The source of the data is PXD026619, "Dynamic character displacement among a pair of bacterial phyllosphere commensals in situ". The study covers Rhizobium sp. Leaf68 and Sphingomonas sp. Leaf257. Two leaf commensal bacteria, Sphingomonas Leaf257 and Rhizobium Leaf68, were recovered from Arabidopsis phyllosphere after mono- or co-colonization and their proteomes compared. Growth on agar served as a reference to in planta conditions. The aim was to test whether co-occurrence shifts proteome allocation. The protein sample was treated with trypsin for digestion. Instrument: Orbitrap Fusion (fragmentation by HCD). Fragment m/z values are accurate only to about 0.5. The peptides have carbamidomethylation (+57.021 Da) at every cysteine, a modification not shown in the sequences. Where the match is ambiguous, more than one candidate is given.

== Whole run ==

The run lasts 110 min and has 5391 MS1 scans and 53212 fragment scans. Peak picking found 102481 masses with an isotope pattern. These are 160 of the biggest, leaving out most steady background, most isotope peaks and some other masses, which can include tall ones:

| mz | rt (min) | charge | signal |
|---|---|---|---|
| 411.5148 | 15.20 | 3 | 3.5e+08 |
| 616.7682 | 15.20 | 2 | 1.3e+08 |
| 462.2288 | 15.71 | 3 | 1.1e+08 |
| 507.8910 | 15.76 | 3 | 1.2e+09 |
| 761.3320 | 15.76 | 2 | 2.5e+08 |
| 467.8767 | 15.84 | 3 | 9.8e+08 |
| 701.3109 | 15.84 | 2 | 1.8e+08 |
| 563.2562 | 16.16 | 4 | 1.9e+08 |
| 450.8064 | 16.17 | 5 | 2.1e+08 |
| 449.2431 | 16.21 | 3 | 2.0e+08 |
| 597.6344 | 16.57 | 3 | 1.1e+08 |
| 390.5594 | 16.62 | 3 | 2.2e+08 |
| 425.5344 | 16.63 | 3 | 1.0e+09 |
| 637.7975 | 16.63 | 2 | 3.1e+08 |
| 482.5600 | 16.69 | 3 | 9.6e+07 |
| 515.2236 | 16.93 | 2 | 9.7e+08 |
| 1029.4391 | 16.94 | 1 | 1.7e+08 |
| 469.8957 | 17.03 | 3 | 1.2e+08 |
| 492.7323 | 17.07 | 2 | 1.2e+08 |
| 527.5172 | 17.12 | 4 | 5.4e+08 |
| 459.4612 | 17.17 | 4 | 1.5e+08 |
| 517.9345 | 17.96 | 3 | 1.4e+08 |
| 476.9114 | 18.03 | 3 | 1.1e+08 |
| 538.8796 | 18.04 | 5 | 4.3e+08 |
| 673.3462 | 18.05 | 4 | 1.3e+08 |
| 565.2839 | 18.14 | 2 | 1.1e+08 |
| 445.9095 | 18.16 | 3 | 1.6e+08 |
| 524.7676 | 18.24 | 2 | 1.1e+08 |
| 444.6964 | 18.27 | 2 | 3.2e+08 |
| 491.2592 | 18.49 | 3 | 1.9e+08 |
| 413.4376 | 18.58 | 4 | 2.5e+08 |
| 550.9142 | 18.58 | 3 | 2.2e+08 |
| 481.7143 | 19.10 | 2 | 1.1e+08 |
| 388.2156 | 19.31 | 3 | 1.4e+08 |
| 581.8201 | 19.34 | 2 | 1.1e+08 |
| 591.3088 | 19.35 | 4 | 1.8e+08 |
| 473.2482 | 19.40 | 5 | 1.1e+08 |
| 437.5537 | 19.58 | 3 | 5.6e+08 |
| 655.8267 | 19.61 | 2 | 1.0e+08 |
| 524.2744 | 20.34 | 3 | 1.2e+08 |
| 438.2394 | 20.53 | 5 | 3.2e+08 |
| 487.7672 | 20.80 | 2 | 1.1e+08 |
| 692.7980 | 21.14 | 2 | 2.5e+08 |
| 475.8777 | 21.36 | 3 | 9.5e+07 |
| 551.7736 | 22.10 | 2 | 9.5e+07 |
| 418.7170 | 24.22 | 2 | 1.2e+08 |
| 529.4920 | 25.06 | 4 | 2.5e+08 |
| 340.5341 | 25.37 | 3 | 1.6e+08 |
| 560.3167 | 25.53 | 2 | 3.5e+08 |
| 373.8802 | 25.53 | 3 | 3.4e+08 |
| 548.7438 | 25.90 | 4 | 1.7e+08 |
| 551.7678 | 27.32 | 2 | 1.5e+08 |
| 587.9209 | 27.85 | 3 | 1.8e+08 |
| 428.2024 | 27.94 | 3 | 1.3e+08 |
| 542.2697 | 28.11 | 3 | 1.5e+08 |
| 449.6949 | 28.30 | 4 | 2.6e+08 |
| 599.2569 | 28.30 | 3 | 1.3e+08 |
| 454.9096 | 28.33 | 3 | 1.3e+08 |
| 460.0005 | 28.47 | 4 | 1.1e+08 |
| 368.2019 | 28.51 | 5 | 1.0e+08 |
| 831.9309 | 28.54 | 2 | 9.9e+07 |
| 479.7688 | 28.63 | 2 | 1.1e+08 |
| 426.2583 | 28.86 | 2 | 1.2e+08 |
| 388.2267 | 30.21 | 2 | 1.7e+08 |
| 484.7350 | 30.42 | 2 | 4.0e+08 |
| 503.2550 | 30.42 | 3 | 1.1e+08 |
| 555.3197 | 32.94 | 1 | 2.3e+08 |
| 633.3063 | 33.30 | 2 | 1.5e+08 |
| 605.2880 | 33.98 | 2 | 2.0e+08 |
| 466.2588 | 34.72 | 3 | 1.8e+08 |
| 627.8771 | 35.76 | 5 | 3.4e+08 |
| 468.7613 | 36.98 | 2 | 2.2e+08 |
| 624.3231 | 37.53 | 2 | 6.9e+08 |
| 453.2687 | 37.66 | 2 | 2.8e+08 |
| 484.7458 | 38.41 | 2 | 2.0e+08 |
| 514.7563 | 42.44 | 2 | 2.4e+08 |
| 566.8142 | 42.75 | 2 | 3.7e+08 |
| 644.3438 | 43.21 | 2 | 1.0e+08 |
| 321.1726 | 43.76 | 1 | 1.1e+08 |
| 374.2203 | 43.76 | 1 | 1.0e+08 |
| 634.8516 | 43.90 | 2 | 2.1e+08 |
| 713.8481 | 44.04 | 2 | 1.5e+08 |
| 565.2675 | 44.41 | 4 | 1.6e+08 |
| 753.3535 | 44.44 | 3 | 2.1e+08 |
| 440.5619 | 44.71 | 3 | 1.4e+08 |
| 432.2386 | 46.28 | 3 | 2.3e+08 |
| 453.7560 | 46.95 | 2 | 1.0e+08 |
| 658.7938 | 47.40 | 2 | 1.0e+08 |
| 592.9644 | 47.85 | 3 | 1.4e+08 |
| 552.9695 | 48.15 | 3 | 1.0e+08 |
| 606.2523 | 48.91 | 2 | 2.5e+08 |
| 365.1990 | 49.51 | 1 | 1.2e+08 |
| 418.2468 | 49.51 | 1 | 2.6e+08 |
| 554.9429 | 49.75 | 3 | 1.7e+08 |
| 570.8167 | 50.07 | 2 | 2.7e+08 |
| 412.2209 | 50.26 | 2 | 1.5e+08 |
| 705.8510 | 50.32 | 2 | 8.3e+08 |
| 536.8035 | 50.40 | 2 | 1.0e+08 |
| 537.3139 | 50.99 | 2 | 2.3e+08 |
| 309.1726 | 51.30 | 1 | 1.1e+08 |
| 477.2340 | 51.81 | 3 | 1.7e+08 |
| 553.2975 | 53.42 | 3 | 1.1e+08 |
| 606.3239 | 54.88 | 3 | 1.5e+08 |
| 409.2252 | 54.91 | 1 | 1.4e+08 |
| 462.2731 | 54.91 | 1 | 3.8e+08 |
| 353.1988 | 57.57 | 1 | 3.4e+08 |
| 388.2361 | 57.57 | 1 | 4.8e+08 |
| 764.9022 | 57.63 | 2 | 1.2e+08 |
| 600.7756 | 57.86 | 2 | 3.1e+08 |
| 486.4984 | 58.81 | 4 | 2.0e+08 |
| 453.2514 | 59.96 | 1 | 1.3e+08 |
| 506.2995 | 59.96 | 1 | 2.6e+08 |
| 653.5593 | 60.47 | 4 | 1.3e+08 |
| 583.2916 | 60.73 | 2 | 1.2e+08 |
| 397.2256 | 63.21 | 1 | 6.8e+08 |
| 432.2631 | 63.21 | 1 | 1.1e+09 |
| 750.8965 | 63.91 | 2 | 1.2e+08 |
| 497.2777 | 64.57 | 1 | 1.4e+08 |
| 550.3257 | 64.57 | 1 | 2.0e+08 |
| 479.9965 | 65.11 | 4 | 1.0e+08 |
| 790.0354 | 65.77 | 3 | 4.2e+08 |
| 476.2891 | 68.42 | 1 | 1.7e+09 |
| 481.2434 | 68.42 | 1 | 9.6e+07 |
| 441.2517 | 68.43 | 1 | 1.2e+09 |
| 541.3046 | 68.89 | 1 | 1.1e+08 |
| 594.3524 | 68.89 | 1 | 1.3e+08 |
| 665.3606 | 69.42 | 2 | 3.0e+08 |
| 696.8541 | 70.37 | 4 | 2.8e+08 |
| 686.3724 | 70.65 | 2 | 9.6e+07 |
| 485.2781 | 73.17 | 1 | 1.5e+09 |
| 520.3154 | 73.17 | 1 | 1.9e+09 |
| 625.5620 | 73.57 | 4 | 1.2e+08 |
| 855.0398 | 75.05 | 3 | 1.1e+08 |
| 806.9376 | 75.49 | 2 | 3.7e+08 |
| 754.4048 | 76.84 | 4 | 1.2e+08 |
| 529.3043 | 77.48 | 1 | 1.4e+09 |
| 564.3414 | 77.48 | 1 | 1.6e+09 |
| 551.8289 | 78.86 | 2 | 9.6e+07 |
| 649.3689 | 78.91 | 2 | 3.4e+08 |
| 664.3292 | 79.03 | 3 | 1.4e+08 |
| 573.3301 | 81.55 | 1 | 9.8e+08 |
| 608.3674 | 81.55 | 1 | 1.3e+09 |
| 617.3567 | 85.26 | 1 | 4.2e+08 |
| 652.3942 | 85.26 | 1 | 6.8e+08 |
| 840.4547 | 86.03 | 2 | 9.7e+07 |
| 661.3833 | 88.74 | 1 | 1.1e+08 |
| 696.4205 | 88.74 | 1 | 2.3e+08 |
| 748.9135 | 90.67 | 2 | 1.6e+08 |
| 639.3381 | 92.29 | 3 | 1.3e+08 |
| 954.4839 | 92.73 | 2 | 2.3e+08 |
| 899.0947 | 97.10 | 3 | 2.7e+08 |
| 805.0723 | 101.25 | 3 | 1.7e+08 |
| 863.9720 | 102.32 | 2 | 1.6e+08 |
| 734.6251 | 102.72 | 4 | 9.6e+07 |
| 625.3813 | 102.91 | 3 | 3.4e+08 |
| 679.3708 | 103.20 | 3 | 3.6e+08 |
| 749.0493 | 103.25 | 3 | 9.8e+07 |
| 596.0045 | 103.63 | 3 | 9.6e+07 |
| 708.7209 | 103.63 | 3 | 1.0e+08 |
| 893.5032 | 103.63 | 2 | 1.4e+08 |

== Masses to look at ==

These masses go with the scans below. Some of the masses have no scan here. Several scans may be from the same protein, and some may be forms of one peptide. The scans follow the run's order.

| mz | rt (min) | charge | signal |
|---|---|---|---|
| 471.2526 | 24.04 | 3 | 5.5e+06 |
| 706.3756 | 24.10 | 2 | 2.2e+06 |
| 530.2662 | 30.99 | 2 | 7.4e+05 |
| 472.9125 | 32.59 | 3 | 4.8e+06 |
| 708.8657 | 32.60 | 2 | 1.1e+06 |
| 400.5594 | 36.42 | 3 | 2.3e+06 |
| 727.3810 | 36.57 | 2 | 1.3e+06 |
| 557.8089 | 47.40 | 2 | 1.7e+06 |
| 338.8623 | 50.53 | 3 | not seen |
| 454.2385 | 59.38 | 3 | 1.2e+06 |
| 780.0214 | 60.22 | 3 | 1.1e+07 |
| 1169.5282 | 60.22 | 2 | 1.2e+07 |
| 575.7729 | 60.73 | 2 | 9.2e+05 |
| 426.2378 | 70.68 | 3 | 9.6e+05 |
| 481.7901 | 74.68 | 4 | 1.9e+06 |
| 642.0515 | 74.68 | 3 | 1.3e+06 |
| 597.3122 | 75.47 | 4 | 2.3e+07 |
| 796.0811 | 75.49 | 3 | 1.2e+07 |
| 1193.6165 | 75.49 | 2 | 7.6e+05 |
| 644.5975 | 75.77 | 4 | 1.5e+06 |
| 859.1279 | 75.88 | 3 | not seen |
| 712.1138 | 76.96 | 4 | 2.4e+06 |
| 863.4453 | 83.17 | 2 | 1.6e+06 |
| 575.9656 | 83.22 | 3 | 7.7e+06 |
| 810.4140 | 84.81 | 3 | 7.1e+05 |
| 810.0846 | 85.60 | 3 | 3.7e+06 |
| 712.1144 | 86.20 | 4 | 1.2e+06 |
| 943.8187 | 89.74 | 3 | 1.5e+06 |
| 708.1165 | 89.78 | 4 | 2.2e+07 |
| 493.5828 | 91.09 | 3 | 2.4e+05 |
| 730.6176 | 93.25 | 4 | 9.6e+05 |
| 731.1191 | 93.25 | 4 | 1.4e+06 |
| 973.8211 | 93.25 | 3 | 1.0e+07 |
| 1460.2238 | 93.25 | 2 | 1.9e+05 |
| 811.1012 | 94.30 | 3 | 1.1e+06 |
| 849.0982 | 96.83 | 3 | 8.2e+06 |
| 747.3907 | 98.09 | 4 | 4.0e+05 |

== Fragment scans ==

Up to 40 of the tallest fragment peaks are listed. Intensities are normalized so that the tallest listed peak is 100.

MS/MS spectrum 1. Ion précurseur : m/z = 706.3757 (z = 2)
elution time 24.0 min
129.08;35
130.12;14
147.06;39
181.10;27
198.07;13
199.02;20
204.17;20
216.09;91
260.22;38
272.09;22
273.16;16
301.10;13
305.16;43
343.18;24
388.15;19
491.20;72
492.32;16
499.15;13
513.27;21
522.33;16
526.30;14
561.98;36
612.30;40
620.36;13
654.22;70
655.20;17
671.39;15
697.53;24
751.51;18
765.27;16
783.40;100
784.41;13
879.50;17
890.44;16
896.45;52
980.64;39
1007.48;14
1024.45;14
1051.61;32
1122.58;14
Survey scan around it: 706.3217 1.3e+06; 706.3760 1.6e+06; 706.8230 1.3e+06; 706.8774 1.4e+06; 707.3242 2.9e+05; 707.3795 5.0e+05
Fragment annotation: 129.08 y1-H2O, 147.06 y1, 260.22 y2, 272.09 b3-H2O, 343.18 b4-H2O, 491.20 y8²⁺, 522.33 y4, 526.30 y9²⁺, 561.98 y10²⁺, 612.30 y11²⁺, 620.36 y5-NH3, 697.53 precursor-H2O²⁺, 751.51 y6, 879.50 y7, 890.44 b9, 980.64 y8, 1051.61 y9, 1122.58 y10
Candidate peptides:
1. STTAATKNDYVIK, probability 99%

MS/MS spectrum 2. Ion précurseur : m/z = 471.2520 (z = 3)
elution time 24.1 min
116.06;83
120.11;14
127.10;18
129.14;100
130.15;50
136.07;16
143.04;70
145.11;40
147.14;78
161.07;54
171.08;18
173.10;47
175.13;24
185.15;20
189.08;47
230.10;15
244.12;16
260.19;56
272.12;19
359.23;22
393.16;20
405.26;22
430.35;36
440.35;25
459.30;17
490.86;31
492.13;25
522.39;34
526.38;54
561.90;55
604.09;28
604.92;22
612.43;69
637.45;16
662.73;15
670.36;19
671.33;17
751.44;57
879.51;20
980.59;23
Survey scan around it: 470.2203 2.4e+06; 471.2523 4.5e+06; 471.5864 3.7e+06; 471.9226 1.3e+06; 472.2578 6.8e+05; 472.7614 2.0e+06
Same neutral mass as scan 1, in a different charge state and at about the same time. Recurring here: that scan's y4, y6, y7, y8, y8²⁺, y9²⁺, y10²⁺ and y11²⁺.
Fragment annotation: 129.14 y1-H2O, 136.07 immonium Y, 147.14 y1, 161.07 a2, 171.08 b2-H2O, 189.08 b2, 260.19 y2, 272.12 b3-H2O, 359.23 y3, 440.35 y7²⁺, 490.86 y8²⁺, 522.39 y4, 526.38 y9²⁺, 561.90 y10²⁺, 612.43 y11²⁺, 637.45 y5, 662.73 y12²⁺, 751.44 y6, 879.51 y7, 980.59 y8
Candidate peptides:
1. STTAATKNDYVIK, probability 99%

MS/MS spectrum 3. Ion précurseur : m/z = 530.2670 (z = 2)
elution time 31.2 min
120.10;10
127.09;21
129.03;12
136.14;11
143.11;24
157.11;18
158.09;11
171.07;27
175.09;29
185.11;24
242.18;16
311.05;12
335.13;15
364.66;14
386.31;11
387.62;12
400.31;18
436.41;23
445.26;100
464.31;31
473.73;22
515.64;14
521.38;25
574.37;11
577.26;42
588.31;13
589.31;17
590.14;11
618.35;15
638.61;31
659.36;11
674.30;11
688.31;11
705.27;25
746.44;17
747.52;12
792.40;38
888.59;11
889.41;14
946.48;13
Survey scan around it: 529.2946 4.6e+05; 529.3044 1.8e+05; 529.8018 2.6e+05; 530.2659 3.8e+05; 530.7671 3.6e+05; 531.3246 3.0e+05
Fragment annotation: 143.11 a2, 157.11 y1-H2O, 171.07 b2, 175.09 y1, 335.13 y2, 445.26 y7²⁺, 464.31 y3, 473.73 y8²⁺, 521.38 precursor-H2O²⁺, 577.26 y4, 688.31 y5-NH3, 705.27 y5, 792.40 y6, 889.41 y7, 946.48 y8
Candidate peptides:
1. LGPSQIECR, probability 99%

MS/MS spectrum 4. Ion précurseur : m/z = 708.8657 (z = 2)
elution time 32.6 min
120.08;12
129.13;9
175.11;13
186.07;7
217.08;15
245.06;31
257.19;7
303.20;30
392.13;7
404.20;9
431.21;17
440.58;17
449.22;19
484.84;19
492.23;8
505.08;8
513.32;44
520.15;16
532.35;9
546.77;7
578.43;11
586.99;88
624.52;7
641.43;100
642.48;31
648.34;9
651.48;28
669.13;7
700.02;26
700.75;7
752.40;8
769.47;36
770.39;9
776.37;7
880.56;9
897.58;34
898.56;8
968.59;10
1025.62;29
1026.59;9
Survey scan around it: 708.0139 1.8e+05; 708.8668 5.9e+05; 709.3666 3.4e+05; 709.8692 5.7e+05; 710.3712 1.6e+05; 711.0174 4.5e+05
Fragment annotation: 120.08 immonium F, 175.11 y1, 217.08 a2, 245.06 b2, 303.20 y3, 392.13 b3, 431.21 b4-H2O or y4, 449.22 b4, 484.84 y9²⁺, 492.23 a5, 513.32 y10²⁺, 520.15 b5, 586.99 y11²⁺, 624.52 y6-NH3, 641.43 y6, 642.48 y6 isotope, 648.34 b6, 651.48 y12²⁺, 700.02 precursor-H2O²⁺, 752.40 y7-NH3, 769.47 y7, 770.39 y7 isotope, 776.37 b7, 880.56 y8-NH3, 897.58 y8, 898.56 y8 isotope, 968.59 y9, 1025.62 y10, 1026.59 y10 isotope
Candidate peptides:
1. DEFGAQQPLKGAR, probability 99%

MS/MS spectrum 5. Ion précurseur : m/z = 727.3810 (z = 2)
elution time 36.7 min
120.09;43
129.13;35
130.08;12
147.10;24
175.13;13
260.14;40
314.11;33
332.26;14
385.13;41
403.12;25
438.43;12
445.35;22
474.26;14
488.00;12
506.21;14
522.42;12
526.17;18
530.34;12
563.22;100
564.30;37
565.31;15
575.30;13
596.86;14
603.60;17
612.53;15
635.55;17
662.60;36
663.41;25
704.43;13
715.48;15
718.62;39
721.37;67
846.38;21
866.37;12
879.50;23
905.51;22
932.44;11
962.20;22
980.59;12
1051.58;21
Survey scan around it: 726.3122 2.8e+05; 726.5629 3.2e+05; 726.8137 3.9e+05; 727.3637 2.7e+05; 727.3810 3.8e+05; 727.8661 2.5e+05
Relative to scan 1, this peptide measures about 42.01 Da heavier. The peaks in common include that scan's y1, y2, y4, y7, y8, y9 and y11²⁺. Shifted by that mass: that scan's b9 to 932.44.
Fragment annotation: 129.13 y1-H2O, 147.10 y1, 260.14 y2, 314.11 b3-H2O, 332.26 b3, 385.13 b4-H2O, 403.12 b4, 474.26 b5, 522.42 y4, 575.30 b6, 612.53 y11²⁺, 718.62 precursor-H2O²⁺, 879.50 y7, 932.44 b9, 980.59 y8, 1051.58 y9
Candidate peptides:
1. [+42.0106]-STTAATKNDYVIK, probability 99%

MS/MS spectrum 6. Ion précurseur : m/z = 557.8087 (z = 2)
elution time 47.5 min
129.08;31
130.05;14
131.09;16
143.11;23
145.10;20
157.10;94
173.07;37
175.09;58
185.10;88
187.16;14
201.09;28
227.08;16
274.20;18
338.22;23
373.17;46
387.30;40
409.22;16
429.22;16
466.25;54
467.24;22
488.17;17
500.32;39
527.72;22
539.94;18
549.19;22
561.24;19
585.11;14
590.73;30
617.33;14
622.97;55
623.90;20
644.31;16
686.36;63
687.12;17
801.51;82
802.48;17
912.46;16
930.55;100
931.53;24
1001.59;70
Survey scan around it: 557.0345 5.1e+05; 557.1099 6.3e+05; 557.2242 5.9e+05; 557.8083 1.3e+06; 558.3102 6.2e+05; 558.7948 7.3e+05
Fragment annotation: 157.10 a2, 175.09 y1, 185.10 b2, 274.20 y2, 387.30 y3, 429.22 b4, 500.32 y4, 686.36 y6, 801.51 y7, 802.48 y7 isotope, 912.46 y8-H2O or a9, 930.55 y8, 931.53 y8 isotope, 1001.59 y9
Candidate peptides:
1. IAEDGEILVR, probability 99%

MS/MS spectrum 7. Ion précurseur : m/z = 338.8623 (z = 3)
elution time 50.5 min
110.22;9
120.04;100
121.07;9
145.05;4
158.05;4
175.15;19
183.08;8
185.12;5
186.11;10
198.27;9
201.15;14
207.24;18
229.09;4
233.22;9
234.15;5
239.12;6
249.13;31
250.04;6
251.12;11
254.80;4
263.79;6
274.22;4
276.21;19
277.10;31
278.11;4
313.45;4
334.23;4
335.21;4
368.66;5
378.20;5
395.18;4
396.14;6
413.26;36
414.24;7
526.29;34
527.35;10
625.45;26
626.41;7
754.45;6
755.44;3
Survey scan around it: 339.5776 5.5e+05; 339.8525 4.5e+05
Fragment annotation: 110.22 immonium H, 120.04 immonium F, 175.15 y1, 207.24 y3²⁺, 233.22 a2, 263.79 y4²⁺, 276.21 y2, 313.45 y5²⁺, 395.18 y3-H2O, 413.26 y3, 414.24 y3 isotope, 526.29 y4, 527.35 y4 isotope, 625.45 y5, 626.41 y5 isotope, 754.45 y6, 755.44 y6 isotope
Candidate peptides:
1. LFEVLHTR, probability 95%

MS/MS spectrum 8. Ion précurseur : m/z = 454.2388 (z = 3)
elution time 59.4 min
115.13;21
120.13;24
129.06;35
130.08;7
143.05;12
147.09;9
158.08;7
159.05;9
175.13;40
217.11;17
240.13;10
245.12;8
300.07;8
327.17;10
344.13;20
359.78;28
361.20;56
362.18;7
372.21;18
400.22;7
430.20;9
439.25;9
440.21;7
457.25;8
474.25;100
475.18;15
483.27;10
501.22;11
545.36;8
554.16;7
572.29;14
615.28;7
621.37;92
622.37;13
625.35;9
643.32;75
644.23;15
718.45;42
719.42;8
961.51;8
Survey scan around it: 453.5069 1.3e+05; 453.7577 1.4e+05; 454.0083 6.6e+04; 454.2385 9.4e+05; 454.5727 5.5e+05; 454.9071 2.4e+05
Fragment annotation: 115.13 a2, 120.13 immonium F, 143.05 b2, 158.08 y1-NH3, 159.05 immonium W, 175.13 y1, 344.13 y2-NH3, 359.78 y5²⁺, 361.20 y2, 362.18 y2 isotope, 372.21 a4, 400.22 b4, 439.25 b5-H2O, 474.25 y3, 475.18 y3 isotope, 501.22 b10²⁺, 545.36 y9²⁺, 572.29 b6, 615.28 a7, 621.37 y4, 622.37 y4 isotope, 625.35 b7-H2O, 643.32 b7, 644.23 b7 isotope, 718.45 y5, 719.42 y5 isotope, 961.51 y8
Candidate peptides:
1. AAEKGDAPFLWR, probability 99%

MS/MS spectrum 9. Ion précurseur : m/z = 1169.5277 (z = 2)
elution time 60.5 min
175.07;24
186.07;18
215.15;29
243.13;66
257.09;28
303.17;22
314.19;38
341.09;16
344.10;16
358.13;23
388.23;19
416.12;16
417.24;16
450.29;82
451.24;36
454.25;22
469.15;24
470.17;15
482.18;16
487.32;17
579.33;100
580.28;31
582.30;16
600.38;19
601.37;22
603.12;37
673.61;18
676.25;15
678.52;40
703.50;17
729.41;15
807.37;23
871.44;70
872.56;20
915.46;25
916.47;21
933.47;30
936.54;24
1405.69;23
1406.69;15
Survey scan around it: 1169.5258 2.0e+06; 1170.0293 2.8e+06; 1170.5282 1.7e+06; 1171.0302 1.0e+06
Fragment annotation: 175.07 y1, 215.15 a2, 243.13 b2, 303.17 y2, 314.19 b3, 450.29 y3, 482.18 b5-NH3, 579.33 y4, 580.28 y4 isotope, 582.30 b6-H2O, 600.38 b6, 678.52 y5, 703.50 y11²⁺, 729.41 b7-H2O, 807.37 y6, 915.46 b9-H2O, 933.47 b9, 936.54 y7, 1405.69 y11, 1406.69 y11 isotope
Candidate peptides:
1. LEAGQTFGEPENEEEVEFQR, probability 99%

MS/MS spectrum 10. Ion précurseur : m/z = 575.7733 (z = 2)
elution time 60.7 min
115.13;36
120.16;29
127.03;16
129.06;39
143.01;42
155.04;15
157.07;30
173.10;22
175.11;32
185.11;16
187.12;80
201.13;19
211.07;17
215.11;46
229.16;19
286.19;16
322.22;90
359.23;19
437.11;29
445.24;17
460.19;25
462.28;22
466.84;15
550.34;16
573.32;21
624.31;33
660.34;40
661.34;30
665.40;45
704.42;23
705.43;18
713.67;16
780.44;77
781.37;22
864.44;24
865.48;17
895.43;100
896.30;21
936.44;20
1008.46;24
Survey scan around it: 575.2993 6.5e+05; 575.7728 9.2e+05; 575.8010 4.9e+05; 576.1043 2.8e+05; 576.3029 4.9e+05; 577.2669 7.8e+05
Fragment annotation: 115.13 a2, 120.16 immonium F, 143.01 b2, 157.07 y1-H2O, 175.11 y1, 322.22 y2, 437.11 y3, 550.34 y4, 665.40 y5, 780.44 y6, 781.37 y6 isotope, 895.43 y7, 896.30 y7 isotope, 1008.46 y8
Candidate peptides:
1. AALDDDLDFR, probability 99%

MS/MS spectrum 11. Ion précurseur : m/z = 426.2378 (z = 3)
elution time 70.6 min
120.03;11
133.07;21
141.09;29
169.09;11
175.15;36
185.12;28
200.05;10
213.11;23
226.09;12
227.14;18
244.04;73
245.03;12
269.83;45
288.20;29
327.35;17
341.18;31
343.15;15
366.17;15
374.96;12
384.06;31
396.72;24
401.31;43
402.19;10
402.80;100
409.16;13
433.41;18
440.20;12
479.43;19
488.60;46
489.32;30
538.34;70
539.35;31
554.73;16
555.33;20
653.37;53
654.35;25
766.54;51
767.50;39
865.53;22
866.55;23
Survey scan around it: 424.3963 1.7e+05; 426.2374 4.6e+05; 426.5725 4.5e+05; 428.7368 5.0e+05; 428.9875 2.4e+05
Fragment annotation: 141.09 a2, 169.09 b2, 175.15 y1, 269.83 y4²⁺, 288.20 y2, 327.35 y5²⁺, 374.96 y6-H2O²⁺, 384.06 y6²⁺, 401.31 y3, 402.19 y3 isotope, 402.80 y10³⁺, 433.41 y7²⁺, 538.34 y4, 539.35 y4 isotope, 554.73 y9²⁺, 653.37 y5, 654.35 y5 isotope, 766.54 y6, 865.53 y7
Candidate peptides:
1. APDQVLDHLLR, probability 99%

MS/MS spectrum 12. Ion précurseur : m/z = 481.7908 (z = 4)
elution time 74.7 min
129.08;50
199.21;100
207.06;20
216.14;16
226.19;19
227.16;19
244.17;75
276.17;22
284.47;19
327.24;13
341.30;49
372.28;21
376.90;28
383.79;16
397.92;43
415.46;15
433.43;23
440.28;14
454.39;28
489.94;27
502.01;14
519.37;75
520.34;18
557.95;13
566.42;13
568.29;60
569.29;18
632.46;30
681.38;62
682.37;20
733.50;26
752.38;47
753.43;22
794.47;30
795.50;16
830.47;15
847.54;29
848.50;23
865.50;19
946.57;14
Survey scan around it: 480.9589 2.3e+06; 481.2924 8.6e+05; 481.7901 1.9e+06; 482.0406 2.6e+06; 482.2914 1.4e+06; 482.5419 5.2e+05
Fragment annotation: 129.08 y1-H2O, 199.21 a2, 226.19 y2-H2O, 244.17 y2, 372.28 y3, 397.92 b7²⁺, 454.39 b8²⁺, 489.94 b9²⁺, 519.37 y4, 520.34 y4 isotope, 632.46 y5, 733.50 y6, 794.47 b7, 795.50 b7 isotope, 830.47 y7-NH3, 847.54 y7, 946.57 y8
Candidate peptides:
1. LIDRPAQLAVNTLFKPK, probability 99%

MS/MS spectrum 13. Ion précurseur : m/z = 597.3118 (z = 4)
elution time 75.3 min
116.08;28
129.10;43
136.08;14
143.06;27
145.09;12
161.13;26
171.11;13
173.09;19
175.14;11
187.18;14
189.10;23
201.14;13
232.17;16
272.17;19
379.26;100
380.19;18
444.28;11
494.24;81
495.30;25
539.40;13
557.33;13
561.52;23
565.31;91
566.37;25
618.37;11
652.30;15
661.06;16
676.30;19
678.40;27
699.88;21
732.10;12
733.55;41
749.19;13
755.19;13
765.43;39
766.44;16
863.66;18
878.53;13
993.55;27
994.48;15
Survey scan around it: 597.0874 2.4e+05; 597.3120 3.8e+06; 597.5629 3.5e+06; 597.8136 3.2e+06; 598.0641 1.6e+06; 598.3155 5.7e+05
Fragment annotation: 136.08 immonium Y, 161.13 a2, 171.11 b2-H2O, 175.14 y1, 189.10 b2, 232.17 y2, 272.17 b3-H2O, 379.26 y3, 380.19 y3 isotope, 494.24 y4, 495.30 y4 isotope, 561.52 y10²⁺, 565.31 y5, 566.37 y5 isotope, 676.30 y18³⁺, 678.40 y6, 699.88 y19³⁺, 733.55 y20³⁺, 749.19 y13²⁺, 755.19 b14²⁺, 765.43 y7, 766.44 y7 isotope, 863.66 y15²⁺, 878.53 y8, 993.55 y9, 994.48 y9 isotope
Candidate peptides:
1. STTAATKNDYVIKDISLADFGR, probability 99%

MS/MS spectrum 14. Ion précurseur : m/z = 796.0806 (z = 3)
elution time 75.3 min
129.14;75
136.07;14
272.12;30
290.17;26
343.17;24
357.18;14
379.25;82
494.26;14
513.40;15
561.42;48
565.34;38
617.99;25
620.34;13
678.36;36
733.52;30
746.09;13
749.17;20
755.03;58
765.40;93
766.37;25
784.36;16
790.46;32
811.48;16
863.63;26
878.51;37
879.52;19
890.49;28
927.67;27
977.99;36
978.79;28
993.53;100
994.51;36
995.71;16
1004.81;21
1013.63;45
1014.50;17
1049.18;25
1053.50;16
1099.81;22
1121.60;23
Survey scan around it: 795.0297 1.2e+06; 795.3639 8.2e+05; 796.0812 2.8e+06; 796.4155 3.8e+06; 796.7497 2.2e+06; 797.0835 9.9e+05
The same neutral mass as scan 13, in a different charge state and at about the same time. The peaks in common include scan 13's y6, y7, y8, y9, y10²⁺, y13²⁺, y15²⁺ and y20³⁺.
Fragment annotation: 136.07 immonium Y, 272.12 b3-H2O, 290.17 b3, 343.17 b4-H2O, 379.25 y3, 494.26 y4, 561.42 y10²⁺, 565.34 y5, 617.99 y11²⁺, 678.36 y6, 733.52 y20³⁺, 746.09 b14-H2O²⁺, 749.17 y13²⁺, 755.03 b14²⁺, 765.40 y7, 766.37 y7 isotope, 790.46 precursor-H2O³⁺, 811.48 b15²⁺, 863.63 y15²⁺, 878.51 y8, 879.52 y8 isotope, 890.49 b9, 927.67 y16²⁺, 977.99 y17²⁺, 993.53 y9, 994.51 y9 isotope, 1004.81 b19²⁺ or y18-H2O²⁺, 1013.63 y18²⁺, 1049.18 y19²⁺, 1053.50 b10, 1099.81 y20²⁺, 1121.60 y10
Candidate peptides:
1. STTAATKNDYVIKDISLADFGR, probability 99%

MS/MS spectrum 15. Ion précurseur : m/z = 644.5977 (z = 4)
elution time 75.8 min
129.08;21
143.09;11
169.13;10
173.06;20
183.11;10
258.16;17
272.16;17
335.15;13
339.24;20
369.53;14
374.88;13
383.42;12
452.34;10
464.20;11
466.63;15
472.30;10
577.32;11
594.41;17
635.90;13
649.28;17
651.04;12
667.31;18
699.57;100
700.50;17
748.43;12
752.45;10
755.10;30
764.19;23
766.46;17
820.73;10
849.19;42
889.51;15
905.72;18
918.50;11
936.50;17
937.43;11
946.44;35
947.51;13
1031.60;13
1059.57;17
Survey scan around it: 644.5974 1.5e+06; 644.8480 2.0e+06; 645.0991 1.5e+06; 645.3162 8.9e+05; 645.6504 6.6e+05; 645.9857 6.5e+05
Relative to scan 3, the neutral mass is about 1515.84 Da heavier. Shared peaks include that scan's y2, y3, y4, y7 and y8.
Fragment annotation: 335.15 y2, 339.24 b3, 464.20 y3, 466.63 y12³⁺, 577.32 y4, 594.41 y10²⁺, 649.28 b6-H2O, 651.04 y11²⁺, 667.31 b6, 699.57 y12²⁺, 748.43 b7-H2O, 755.10 y13-H2O²⁺, 764.19 y13²⁺, 766.46 b7, 820.73 y14²⁺, 849.19 y15²⁺, 889.51 y7, 905.72 y16²⁺, 918.50 b9-H2O, 936.50 b9, 937.43 b9 isotope, 946.44 y8, 947.51 y8 isotope, 1031.60 b10-H2O, 1059.57 y9
Candidate peptides:
1. SNHVQTVIGIEPLKLGPSQIECR, probability 99%

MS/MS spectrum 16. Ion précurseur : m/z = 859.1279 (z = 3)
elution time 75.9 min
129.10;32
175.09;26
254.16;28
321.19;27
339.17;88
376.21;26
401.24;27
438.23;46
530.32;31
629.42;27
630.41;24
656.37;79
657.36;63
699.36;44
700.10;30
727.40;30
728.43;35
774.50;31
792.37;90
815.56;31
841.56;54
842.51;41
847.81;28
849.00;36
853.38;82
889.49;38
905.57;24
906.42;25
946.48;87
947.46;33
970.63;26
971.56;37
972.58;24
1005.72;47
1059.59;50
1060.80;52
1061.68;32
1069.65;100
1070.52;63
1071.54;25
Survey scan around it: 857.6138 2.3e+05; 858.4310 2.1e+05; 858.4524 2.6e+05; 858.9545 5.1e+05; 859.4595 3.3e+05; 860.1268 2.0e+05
Same neutral mass as scan 15, at another charge and at about the same time. Shared peaks include that scan's b3, y7, y8, y9, y12²⁺, y15²⁺ and y16²⁺.
Fragment annotation: 175.09 y1, 321.19 b3-H2O, 339.17 b3, 438.23 b4, 530.32 y9²⁺, 629.42 b12-H2O²⁺, 699.36 y12²⁺, 792.37 y6, 815.56 b15²⁺, 849.00 y15²⁺, 853.38 precursor-H2O³⁺, 889.49 y7, 905.57 y16²⁺, 946.48 y8, 947.46 y8 isotope, 1005.72 y18²⁺, 1059.59 y9, 1069.65 y19²⁺
Candidate peptides:
1. SNHVQTVIGIEPLKLGPSQIECR, probability 99%

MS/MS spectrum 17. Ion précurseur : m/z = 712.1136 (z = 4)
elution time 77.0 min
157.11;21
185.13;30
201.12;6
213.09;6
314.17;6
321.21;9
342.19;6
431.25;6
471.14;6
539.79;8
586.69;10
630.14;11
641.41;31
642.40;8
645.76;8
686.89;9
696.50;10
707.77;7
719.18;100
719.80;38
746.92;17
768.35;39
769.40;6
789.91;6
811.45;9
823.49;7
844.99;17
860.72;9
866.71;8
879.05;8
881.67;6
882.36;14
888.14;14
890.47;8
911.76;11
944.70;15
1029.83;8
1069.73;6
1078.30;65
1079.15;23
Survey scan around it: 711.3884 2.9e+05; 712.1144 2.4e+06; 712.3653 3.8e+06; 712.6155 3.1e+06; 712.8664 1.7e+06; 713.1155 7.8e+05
Fragment annotation: 157.11 a2 or y1-H2O, 185.13 b2, 314.17 b3, 321.21 y6²⁺, 431.25 y4, 586.69 y16³⁺ or y11²⁺, 630.14 y17³⁺, 641.41 y6, 642.40 y6 isotope, 686.89 y19³⁺, 707.77 precursor-H2O⁴⁺, 719.18 y20³⁺, 768.35 y21³⁺, 811.45 y22³⁺, 844.99 y23³⁺, 879.05 y16²⁺, 888.14 y24³⁺, 911.76 y25³⁺, 944.70 y17²⁺, 1029.83 y19²⁺, 1078.30 y20²⁺
Candidate peptides:
1. IAETEM[+15.9949]PGLMALRDEFGAQQPLKGAR, probability 98%

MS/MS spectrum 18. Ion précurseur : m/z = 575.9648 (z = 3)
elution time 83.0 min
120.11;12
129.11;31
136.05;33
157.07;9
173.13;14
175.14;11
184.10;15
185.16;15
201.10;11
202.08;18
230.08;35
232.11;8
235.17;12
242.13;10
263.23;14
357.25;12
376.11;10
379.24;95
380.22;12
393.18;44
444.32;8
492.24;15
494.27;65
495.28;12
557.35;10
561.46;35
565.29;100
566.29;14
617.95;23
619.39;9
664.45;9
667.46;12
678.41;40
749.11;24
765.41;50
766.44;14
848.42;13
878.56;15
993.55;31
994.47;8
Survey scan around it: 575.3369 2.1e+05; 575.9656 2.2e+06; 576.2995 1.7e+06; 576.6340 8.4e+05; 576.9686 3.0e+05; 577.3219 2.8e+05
Compared with scan 13, this peptide measures about 660.35 Da lighter. The peaks in common include that scan's y4, y5, y6, y7, y8, y9, y10²⁺ and y13²⁺.
Fragment annotation: 120.11 immonium F, 136.05 immonium Y, 157.07 y1-H2O, 175.14 y1, 202.08 a2, 230.08 b2, 232.11 y2, 376.11 b3-NH3, 379.24 y3, 380.22 y3 isotope, 393.18 b3, 492.24 b4, 494.27 y4, 495.28 y4 isotope, 561.46 y10²⁺, 565.29 y5, 566.29 y5 isotope, 617.95 y11²⁺, 667.46 y12²⁺, 678.41 y6, 749.11 y13²⁺, 765.41 y7, 766.44 y7 isotope, 848.42 b7, 878.56 y8, 993.55 y9, 994.47 y9 isotope
Candidate peptides:
1. NDYVIKDISLADFGR, probability 99%

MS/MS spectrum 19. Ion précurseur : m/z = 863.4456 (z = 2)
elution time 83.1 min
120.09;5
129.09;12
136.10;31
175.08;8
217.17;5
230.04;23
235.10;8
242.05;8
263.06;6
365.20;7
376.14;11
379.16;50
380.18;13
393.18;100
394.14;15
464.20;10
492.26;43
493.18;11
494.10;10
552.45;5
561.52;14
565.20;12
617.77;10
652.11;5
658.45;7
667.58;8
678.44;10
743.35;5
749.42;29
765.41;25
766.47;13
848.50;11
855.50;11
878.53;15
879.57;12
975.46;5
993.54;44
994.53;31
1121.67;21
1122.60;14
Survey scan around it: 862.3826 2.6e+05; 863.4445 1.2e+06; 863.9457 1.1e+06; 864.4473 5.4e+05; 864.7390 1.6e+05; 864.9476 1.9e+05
The same neutral mass as scan 18, in a different charge state and at about the same time. The peaks in common include that scan's y5, y6, y7, y8, y9, y10²⁺, y11²⁺ and y12²⁺.
Fragment annotation: 120.09 immonium F, 136.10 immonium Y, 175.08 y1, 230.04 b2, 365.20 a3, 376.14 b3-NH3, 379.16 y3, 380.18 y3 isotope, 393.18 b3, 394.14 b3 isotope, 464.20 a4, 492.26 b4, 493.18 b4 isotope, 552.45 y10-H2O²⁺, 561.52 y10²⁺, 565.20 y5, 617.77 y11²⁺, 658.45 y12-H2O²⁺, 667.58 y12²⁺, 678.44 y6, 765.41 y7, 766.47 y7 isotope, 848.50 b7, 878.53 y8, 975.46 y9-H2O, 993.54 y9, 994.53 y9 isotope, 1121.67 y10, 1122.60 y10 isotope
Candidate peptides:
1. NDYVIKDISLADFGR, probability 99%

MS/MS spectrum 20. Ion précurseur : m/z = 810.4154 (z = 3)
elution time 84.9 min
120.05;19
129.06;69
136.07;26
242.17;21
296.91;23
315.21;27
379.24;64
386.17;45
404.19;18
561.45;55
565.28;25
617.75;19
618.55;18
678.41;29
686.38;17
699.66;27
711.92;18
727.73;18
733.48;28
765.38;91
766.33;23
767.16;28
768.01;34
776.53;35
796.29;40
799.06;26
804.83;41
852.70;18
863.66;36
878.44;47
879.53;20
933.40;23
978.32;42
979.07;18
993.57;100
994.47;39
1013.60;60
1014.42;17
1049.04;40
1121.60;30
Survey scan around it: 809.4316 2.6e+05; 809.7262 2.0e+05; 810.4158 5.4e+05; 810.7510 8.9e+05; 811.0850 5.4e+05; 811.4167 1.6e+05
Against scan 14, the neutral mass is about 43.00 Da heavier. Recurring here: scan 14's y9, y10, y10²⁺, y11²⁺, y15²⁺, y17²⁺, y18²⁺ and y19²⁺. Moved by the same mass, divided by the ion's charge: that scan's b9 to 933.40, b14²⁺ to 776.53.
Fragment annotation: 120.05 immonium F, 136.07 immonium Y, 315.21 b3-H2O, 379.24 y3, 386.17 b4-H2O, 404.19 b4, 561.45 y10²⁺, 565.28 y5, 617.75 y11²⁺, 678.41 y6, 686.38 b7-H2O, 733.48 y20³⁺ or b20³⁺, 765.38 y7, 766.33 y7 isotope, 776.53 b14²⁺, 863.66 y15²⁺, 878.44 y8, 879.53 y8 isotope, 933.40 b9, 978.32 y17²⁺, 993.57 y9, 994.47 y9 isotope, 1013.60 y18²⁺, 1049.04 y19²⁺, 1121.60 y10
Candidate peptides:
1. [+43.0058]-STTAATKNDYVIKDISLADFGR, probability 65%

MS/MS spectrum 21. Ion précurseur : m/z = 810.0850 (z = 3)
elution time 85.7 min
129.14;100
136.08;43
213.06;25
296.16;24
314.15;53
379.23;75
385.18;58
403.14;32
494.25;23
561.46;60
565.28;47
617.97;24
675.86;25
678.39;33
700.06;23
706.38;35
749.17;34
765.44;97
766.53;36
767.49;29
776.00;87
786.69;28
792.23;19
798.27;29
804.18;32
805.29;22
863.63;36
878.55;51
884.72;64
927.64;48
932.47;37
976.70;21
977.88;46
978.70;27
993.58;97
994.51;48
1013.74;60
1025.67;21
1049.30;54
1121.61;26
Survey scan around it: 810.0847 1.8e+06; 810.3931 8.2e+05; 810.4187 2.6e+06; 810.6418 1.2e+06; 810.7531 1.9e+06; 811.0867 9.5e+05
Relative to scan 14, this peptide measures about 42.01 Da heavier. The peaks in common include that scan's y10²⁺, y11²⁺, y13²⁺, y15²⁺, y16²⁺, y17²⁺, y18²⁺ and y19²⁺. Moved by the same mass, divided by the ion's charge: that scan's b14²⁺ to 776.00.
Fragment annotation: 136.08 immonium Y, 213.06 b2-H2O, 314.15 b3-H2O, 379.23 y3, 385.18 b4-H2O, 403.14 b4, 494.25 y4, 561.46 y10²⁺, 565.28 y5, 617.97 y11²⁺, 678.39 y6, 700.06 y19³⁺, 749.17 y13²⁺, 765.44 y7, 766.53 y7 isotope, 776.00 b14²⁺, 804.18 precursor-H2O³⁺, 863.63 y15²⁺, 878.55 y8, 927.64 y16²⁺, 932.47 b9 or b17²⁺, 977.88 y17²⁺, 993.58 y9, 994.51 y9 isotope, 1013.74 y18²⁺, 1025.67 b19²⁺, 1049.30 y19²⁺, 1121.61 y10
Candidate peptides:
1. [+42.0106]-STTAATKNDYVIKDISLADFGR, probability 99%

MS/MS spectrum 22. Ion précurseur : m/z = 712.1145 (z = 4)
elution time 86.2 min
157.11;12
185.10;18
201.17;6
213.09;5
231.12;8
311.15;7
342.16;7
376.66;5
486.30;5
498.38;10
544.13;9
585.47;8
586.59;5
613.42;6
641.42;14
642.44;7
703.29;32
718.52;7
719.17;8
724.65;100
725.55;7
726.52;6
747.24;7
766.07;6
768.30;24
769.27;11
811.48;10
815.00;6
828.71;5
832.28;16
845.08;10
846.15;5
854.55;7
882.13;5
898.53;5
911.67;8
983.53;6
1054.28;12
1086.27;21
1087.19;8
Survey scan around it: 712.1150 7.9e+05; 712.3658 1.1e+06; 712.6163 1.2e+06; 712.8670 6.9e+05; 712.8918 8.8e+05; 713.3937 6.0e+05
The same precursor as scan 17, but 9 min later. A modification may sit on another residue here, which would move the fragments between the two sites. Shared peaks include that scan's b2, y6, y21³⁺ and y23³⁺.
Fragment annotation: 157.11 a2 or y1-H2O, 185.10 b2, 544.13 b5 or y5, 641.42 y6, 642.44 y6 isotope, 724.65 y20³⁺, 768.30 y21³⁺, 845.08 y23³⁺, 1086.27 y20²⁺
Candidate peptides:
1. IAETEMPGLM[+15.9949]ALRDEFGAQQPLKGAR, probability 80%
2. IAETEM[+15.9949]PGLMALRDEFGAQQPLKGAR, probability 10%
Positional isomers that this scan does not fully resolve.

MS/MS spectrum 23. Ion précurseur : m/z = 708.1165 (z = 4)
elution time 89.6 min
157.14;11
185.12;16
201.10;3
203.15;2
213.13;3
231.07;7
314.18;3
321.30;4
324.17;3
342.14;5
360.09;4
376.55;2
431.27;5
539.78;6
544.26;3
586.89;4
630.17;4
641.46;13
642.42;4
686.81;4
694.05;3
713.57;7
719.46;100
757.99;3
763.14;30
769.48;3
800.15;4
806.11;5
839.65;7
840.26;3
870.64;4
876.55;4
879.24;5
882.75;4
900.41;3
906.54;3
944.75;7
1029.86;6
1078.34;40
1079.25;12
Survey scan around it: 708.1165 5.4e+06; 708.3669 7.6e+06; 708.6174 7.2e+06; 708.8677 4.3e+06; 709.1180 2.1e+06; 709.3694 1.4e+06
Compared with scan 17, this peptide measures about 15.99 Da lighter. Recurring here: that scan's y4, y6, y6²⁺, y16²⁺, y17²⁺, y19²⁺, y20²⁺ and y20³⁺. Moved by the same mass, divided by the ion's charge: that scan's y21³⁺ to 763.14.
Fragment annotation: 157.14 a2 or y1-H2O, 185.12 b2, 314.18 b3, 321.30 y6²⁺, 431.27 y4, 586.89 y11²⁺, 641.46 y6, 642.42 y6 isotope, 719.46 y20³⁺, 763.14 y21³⁺, 769.48 y7, 879.24 y16²⁺, 944.75 y17²⁺, 1029.86 y19²⁺, 1078.34 y20²⁺
Candidate peptides:
1. IAETEMPGLMALRDEFGAQQPLKGAR, probability 99%

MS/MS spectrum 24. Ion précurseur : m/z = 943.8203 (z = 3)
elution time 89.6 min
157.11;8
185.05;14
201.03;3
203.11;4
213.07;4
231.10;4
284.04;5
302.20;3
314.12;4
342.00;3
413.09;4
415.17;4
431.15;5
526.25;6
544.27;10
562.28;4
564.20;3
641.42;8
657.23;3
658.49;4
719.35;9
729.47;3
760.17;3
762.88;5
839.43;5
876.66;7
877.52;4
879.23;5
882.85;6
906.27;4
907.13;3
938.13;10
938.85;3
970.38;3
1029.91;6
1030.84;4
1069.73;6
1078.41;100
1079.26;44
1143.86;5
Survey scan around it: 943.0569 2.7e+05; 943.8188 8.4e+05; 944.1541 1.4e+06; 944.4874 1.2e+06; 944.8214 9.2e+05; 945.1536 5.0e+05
The same neutral mass as scan 23, in a different charge state and at about the same time. The peaks in common include scan 23's b2, b3, y4, y6, y20²⁺ and y20³⁺.
Fragment annotation: 185.05 b2, 314.12 b3, 415.17 b4, 431.15 y4, 544.27 y5, 641.42 y6, 657.23 b6-H2O, 719.35 y20³⁺, 938.13 precursor-H2O³⁺, 1078.41 y20²⁺
Candidate peptides:
1. IAETEMPGLMALRDEFGAQQPLKGAR, probability 90%

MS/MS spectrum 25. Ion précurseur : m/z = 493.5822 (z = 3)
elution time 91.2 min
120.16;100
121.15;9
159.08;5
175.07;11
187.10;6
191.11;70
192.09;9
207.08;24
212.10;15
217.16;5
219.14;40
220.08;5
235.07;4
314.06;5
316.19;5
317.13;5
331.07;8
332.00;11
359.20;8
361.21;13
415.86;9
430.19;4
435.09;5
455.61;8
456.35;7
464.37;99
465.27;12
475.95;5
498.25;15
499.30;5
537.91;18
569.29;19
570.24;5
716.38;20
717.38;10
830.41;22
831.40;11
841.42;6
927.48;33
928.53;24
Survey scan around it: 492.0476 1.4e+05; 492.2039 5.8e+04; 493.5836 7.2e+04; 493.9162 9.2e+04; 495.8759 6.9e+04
Fragment annotation: 120.16 immonium F, 159.08 immonium W, 175.07 y1, 191.11 a2, 219.14 b2, 316.19 b6-H2O²⁺, 361.21 y2, 415.86 y6²⁺, 464.37 y7²⁺, 498.25 y3, 499.30 y3 isotope, 537.91 y8²⁺, 569.29 y4, 570.24 y4 isotope, 716.38 y5, 717.38 y5 isotope, 830.41 y6, 831.40 y6 isotope, 927.48 y7, 928.53 y7 isotope
Candidate peptides:
1. AFVSFPNFAHWR, probability 99%

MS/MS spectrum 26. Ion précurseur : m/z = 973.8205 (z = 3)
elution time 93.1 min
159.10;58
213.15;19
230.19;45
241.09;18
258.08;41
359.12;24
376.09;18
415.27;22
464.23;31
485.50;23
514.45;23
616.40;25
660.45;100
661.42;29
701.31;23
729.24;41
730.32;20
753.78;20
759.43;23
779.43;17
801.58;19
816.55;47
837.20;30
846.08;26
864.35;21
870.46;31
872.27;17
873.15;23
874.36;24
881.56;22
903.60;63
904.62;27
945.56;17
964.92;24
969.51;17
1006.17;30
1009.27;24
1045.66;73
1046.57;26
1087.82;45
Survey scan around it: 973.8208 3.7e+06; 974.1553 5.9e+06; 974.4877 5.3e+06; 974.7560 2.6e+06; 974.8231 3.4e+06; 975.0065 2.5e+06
Fragment annotation: 159.10 immonium W, 230.19 a2, 258.08 b2, 359.12 b3, 464.23 y4, 660.45 y6, 661.42 y6 isotope, 729.24 b6-NH3, 730.32 b6-NH3 isotope, 759.43 y7, 801.58 b14-H2O²⁺ or y24³⁺, 816.55 y8, 846.08 b15²⁺, 881.56 b16²⁺, 903.60 y9, 904.62 y9 isotope, 964.92 b18-NH3²⁺ or b18-H2O²⁺, 1006.17 y21²⁺, 1009.27 b19²⁺, 1045.66 y11, 1046.57 y11 isotope, 1087.82 y22²⁺
Candidate peptides:
1. WATCNIYSTQDHAAAAIAASGVPVFAVK, probability 90%

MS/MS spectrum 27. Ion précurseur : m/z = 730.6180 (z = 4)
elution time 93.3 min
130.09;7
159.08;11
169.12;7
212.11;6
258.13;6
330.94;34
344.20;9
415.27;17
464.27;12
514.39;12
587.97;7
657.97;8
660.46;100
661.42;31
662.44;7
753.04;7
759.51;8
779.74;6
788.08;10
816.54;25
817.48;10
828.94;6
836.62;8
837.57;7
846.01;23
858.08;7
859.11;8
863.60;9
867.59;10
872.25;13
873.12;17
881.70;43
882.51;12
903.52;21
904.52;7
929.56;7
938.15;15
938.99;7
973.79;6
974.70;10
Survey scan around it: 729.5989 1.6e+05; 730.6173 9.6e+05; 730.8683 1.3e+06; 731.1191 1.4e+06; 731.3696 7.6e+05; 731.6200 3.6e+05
Same neutral mass as scan 26, at another charge and at about the same time. The peaks in common include scan 26's b2, b15²⁺, b16²⁺, y4, y6, y7, y8 and y9.
Fragment annotation: 130.09 y1-NH3, 159.08 immonium W, 258.13 b2, 330.94 y6²⁺, 464.27 y4, 660.46 y6, 661.42 y6 isotope, 759.51 y7, 816.54 y8, 817.48 y8 isotope, 846.01 b15²⁺, 881.70 b16²⁺, 903.52 y9, 904.52 y9 isotope, 938.15 b17²⁺, 974.70 y10
Candidate peptides:
1. WATCNIYSTQDHAAAAIAASGVPVFAVK, probability 90%

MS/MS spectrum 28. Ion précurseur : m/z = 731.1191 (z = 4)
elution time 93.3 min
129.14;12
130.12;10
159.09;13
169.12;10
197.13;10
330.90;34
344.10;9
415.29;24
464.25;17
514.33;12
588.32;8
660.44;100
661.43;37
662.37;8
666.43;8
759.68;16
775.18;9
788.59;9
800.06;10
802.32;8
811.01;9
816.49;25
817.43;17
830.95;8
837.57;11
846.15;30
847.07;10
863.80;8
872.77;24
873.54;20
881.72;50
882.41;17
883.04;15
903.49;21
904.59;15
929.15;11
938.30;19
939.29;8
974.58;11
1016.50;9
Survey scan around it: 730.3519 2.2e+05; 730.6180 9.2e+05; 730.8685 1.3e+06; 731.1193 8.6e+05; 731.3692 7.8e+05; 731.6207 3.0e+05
Fragment annotation: 129.14 y1-H2O, 330.90 y6²⁺, 464.25 y4, 660.44 y6, 661.43 y6 isotope, 802.32 b14-NH3²⁺, 816.49 y8, 817.43 y8 isotope, 846.15 b15²⁺, 881.72 b16²⁺, 903.49 y9, 904.59 y9 isotope, 929.15 b17-H2O²⁺, 938.30 b17²⁺, 974.58 y10
Candidate peptides:
1. WATCNIYSTQDHAAAAIAASGVPVFAVK via the M+2 peak, probability 85%

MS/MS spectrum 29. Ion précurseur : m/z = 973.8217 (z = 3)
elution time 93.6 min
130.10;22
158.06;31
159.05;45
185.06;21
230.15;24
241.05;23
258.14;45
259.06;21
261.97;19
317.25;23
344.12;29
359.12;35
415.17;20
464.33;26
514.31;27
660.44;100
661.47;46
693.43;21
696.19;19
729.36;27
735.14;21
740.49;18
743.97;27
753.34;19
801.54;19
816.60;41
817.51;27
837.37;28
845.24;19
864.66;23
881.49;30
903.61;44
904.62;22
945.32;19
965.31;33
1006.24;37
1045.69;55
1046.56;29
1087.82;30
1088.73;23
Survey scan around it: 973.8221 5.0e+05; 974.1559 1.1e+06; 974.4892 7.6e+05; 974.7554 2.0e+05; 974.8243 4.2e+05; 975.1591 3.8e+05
The same neutral mass as scan 27, in a different charge state and at about the same time. The peaks in common include scan 27's b2, b16²⁺, y4, y6, y8 and y9.
Fragment annotation: 130.10 y1-NH3, 159.05 immonium W, 230.15 a2, 258.14 b2, 317.25 y3, 359.12 b3, 464.33 y4, 660.44 y6, 661.47 y6 isotope, 729.36 b6-NH3, 801.54 b14-H2O²⁺ or y24³⁺, 816.60 y8, 817.51 y8 isotope, 881.49 b16²⁺, 903.61 y9, 904.62 y9 isotope, 1006.24 y21²⁺, 1045.69 y11, 1046.56 y11 isotope, 1087.82 y22²⁺
Candidate peptides:
1. WATCNIYSTQDHAAAAIAASGVPVFAVK, probability 90%

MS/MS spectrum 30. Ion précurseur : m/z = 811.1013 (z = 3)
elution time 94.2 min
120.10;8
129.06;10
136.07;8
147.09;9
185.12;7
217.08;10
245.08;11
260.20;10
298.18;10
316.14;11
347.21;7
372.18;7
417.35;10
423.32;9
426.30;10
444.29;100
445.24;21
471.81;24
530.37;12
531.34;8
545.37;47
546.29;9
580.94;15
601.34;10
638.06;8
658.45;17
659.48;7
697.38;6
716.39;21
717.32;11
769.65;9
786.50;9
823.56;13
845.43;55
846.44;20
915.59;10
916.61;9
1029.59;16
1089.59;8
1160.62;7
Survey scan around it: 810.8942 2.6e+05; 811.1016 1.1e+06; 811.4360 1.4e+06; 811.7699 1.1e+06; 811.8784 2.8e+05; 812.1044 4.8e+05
Fragment annotation: 120.10 immonium F, 129.06 a1 or y1-H2O, 147.09 y1, 260.20 y2, 347.21 y3, 417.35 b3, 423.32 b7²⁺, 426.30 y4-H2O, 444.29 y4, 445.24 y4 isotope, 471.81 b8²⁺, 530.37 b4, 545.37 y5, 546.29 y5 isotope, 580.94 b10²⁺, 601.34 b5, 658.45 y6, 659.48 y6 isotope, 716.39 b6, 717.32 b6 isotope, 786.50 y7, 823.56 b14²⁺, 845.43 b7, 846.44 b7 isotope, 915.59 y8, 1029.59 y9, 1089.59 b9, 1160.62 b10
Candidate peptides:
1. RFIIADEPFAIENEQLTPSLK, probability 99%

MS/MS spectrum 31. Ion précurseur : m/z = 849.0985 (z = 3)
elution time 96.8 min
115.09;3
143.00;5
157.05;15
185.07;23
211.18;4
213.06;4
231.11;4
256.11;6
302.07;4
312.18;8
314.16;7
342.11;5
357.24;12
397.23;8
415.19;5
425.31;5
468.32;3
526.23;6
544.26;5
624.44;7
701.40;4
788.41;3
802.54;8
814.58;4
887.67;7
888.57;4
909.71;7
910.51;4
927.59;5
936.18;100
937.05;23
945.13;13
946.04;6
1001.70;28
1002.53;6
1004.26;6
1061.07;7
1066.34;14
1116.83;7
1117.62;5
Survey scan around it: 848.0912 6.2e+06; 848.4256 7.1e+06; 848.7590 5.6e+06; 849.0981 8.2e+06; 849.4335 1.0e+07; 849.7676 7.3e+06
Against scan 23, the neutral mass is about 284.16 Da lighter. The peaks in common include scan 23's b2 and b3. Shifted by that mass, divided by the ion's charge: scan 23's y6 to 357.24 (y3 here), y17²⁺ to 802.54 (y14²⁺ here), y19²⁺ to 887.67 (y16²⁺ here), y20²⁺ to 936.18 (y17²⁺ here), y20³⁺ to 624.44 (y17³⁺ here).
Fragment annotation: 157.05 a2, 185.07 b2, 314.16 b3, 357.24 y3, 397.23 b4-H2O, 415.19 b4, 526.23 b5-H2O, 544.26 b5, 624.44 y17³⁺, 701.40 y12²⁺, 802.54 y14²⁺, 887.67 y16²⁺, 936.18 y17²⁺, 1001.70 y18²⁺, 1066.34 y19²⁺, 1116.83 y20²⁺
Candidate peptides:
1. IAETEMPGLMALRDEFGAQQPLK, probability 90%

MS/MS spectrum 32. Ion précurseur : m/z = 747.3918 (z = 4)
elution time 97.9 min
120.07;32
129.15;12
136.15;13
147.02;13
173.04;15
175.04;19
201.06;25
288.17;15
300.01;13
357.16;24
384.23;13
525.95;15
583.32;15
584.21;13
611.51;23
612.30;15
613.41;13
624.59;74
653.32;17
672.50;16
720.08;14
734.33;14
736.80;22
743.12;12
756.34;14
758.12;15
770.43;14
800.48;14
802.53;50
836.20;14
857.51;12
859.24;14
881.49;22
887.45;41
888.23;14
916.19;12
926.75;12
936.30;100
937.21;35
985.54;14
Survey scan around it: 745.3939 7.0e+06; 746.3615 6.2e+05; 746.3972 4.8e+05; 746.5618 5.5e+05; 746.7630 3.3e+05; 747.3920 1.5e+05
Relative to scan 31, the neutral mass is about 441.26 Da heavier. Recurring here: scan 31's y3, y14²⁺, y16²⁺, y17²⁺ and y17³⁺.
Fragment annotation: 120.07 immonium F, 147.02 y1, 173.04 a2, 201.06 b2, 357.16 y3, 624.59 y17³⁺, 736.80 y13²⁺, 743.12 precursor-H2O⁴⁺, 758.12 b14²⁺, 802.53 y14²⁺, 859.24 y15²⁺, 887.45 y16²⁺, 936.30 y17²⁺, 985.54 b9 or b18²⁺
Candidate peptides:
1. AEIKIAETEMPGLMALRDEFGAQQPLK, probability 90%

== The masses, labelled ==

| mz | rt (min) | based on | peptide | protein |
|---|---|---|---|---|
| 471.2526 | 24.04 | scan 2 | STTAATKNDYVIK | ahcY |
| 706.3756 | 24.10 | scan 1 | STTAATKNDYVIK | ahcY |
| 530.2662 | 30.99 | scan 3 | LGPSQIECR | AMP-dependent synthetase/ligase (A0ABU5LLP5) |
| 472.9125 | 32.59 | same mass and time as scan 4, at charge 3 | DEFGAQQPLKGAR | ahcY |
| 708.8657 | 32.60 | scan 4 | DEFGAQQPLKGAR | ahcY |
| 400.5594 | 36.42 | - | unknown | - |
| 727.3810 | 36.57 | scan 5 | [+42.0106]-STTAATKNDYVIK | ahcY |
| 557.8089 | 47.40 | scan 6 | IAEDGEILVR | AMP-dependent synthetase/ligase (A0ABU5LLP5) |
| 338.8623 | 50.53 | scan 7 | LFEVLHTR | AMP-dependent synthetase/ligase (A0ABU5LLP5) |
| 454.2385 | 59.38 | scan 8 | AAEKGDAPFLWR | AMP-dependent synthetase/ligase (A0ABU5LLP5) |
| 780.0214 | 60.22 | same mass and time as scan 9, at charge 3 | LEAGQTFGEPENEEEVEFQR | ahcY |
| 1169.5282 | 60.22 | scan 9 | LEAGQTFGEPENEEEVEFQR | ahcY |
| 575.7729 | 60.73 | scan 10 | AALDDDLDFR | AMP-dependent synthetase/ligase (A0ABU5LLP5) |
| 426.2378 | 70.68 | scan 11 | APDQVLDHLLR | SAM-dependent methyltransferase (A0A147IWD3) |
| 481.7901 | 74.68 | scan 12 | LIDRPAQLAVNTLFKPK | AMP-dependent synthetase/ligase (A0ABU5LLP5) |
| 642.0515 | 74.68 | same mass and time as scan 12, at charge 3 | LIDRPAQLAVNTLFKPK | AMP-dependent synthetase/ligase (A0ABU5LLP5) |
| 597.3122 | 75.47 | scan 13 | STTAATKNDYVIKDISLADFGR | ahcY |
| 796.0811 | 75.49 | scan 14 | STTAATKNDYVIKDISLADFGR | ahcY |
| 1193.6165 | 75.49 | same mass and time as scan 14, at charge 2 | STTAATKNDYVIKDISLADFGR | ahcY |
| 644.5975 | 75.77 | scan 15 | SNHVQTVIGIEPLKLGPSQIECR | AMP-dependent synthetase/ligase (A0ABU5LLP5) |
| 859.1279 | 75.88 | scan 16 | SNHVQTVIGIEPLKLGPSQIECR | AMP-dependent synthetase/ligase (A0ABU5LLP5) |
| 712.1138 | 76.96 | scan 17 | IAETEM[+15.9949]PGLMALRDEFGAQQPLKGAR | ahcY |
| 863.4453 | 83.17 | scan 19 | NDYVIKDISLADFGR | ahcY |
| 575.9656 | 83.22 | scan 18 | NDYVIKDISLADFGR | ahcY |
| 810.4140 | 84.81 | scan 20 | [+43.0058]-STTAATKNDYVIKDISLADFGR (uncertain) | ahcY, if the peptide is right |
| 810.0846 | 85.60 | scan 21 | [+42.0106]-STTAATKNDYVIKDISLADFGR | ahcY |
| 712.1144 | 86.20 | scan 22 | IAETEMPGLM[+15.9949]ALRDEFGAQQPLKGAR (site uncertain) | ahcY |
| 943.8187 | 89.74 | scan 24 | IAETEMPGLMALRDEFGAQQPLKGAR | ahcY |
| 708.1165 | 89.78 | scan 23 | IAETEMPGLMALRDEFGAQQPLKGAR | ahcY |
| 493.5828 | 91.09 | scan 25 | AFVSFPNFAHWR | SAM-dependent methyltransferase (A0A147IWD3) |
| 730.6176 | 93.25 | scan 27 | WATCNIYSTQDHAAAAIAASGVPVFAVK | a variant or close relative of ahcY |
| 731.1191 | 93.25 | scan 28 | WATCNIYSTQDHAAAAIAASGVPVFAVK via the M+2 peak | a variant or close relative of ahcY |
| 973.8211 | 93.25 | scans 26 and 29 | WATCNIYSTQDHAAAAIAASGVPVFAVK | a variant or close relative of ahcY |
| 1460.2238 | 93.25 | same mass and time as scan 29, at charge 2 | WATCNIYSTQDHAAAAIAASGVPVFAVK | a variant or close relative of ahcY |
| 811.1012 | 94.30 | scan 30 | RFIIADEPFAIENEQLTPSLK | AMP-dependent synthetase/ligase (A0ABU5LLP5) (or a close relative) |
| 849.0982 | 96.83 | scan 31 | IAETEMPGLMALRDEFGAQQPLK | ahcY |
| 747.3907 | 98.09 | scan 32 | AEIKIAETEMPGLMALRDEFGAQQPLK | ahcY |

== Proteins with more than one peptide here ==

- Scans 1, 2, 4, 5, 9, 13, 14, 17, 18, 19, 21, 22, 23, 24, 26, 27, 28, 29, 31 and 32: 9 peptides of Adenosylhomocysteinase (ahcY, A0ABU5LNU6, Sphingomonas sanguinis) or of its close relatives. Scan 20 may belong here too.
- Scans 3, 6, 7, 8, 10, 12, 15, 16 and 30: 8 peptides of AMP-dependent synthetase/ligase (N4G62_02280, A0ABU5LLP5, Sphingomonas sanguinis). These scans cover residues 18-29, 131-153, 278-285, 318-334, 406-415, 524-533 and 555-575 of its 595 residues. 1 of the peptides could also come from a close relative.
- Scans 11 and 25: 2 peptides of SAM-dependent methyltransferase (SB4_08100, A0A147IWD3, Sphingomonas sanguinis). These scans cover residues 95-105 and 110-121 of its 197 residues.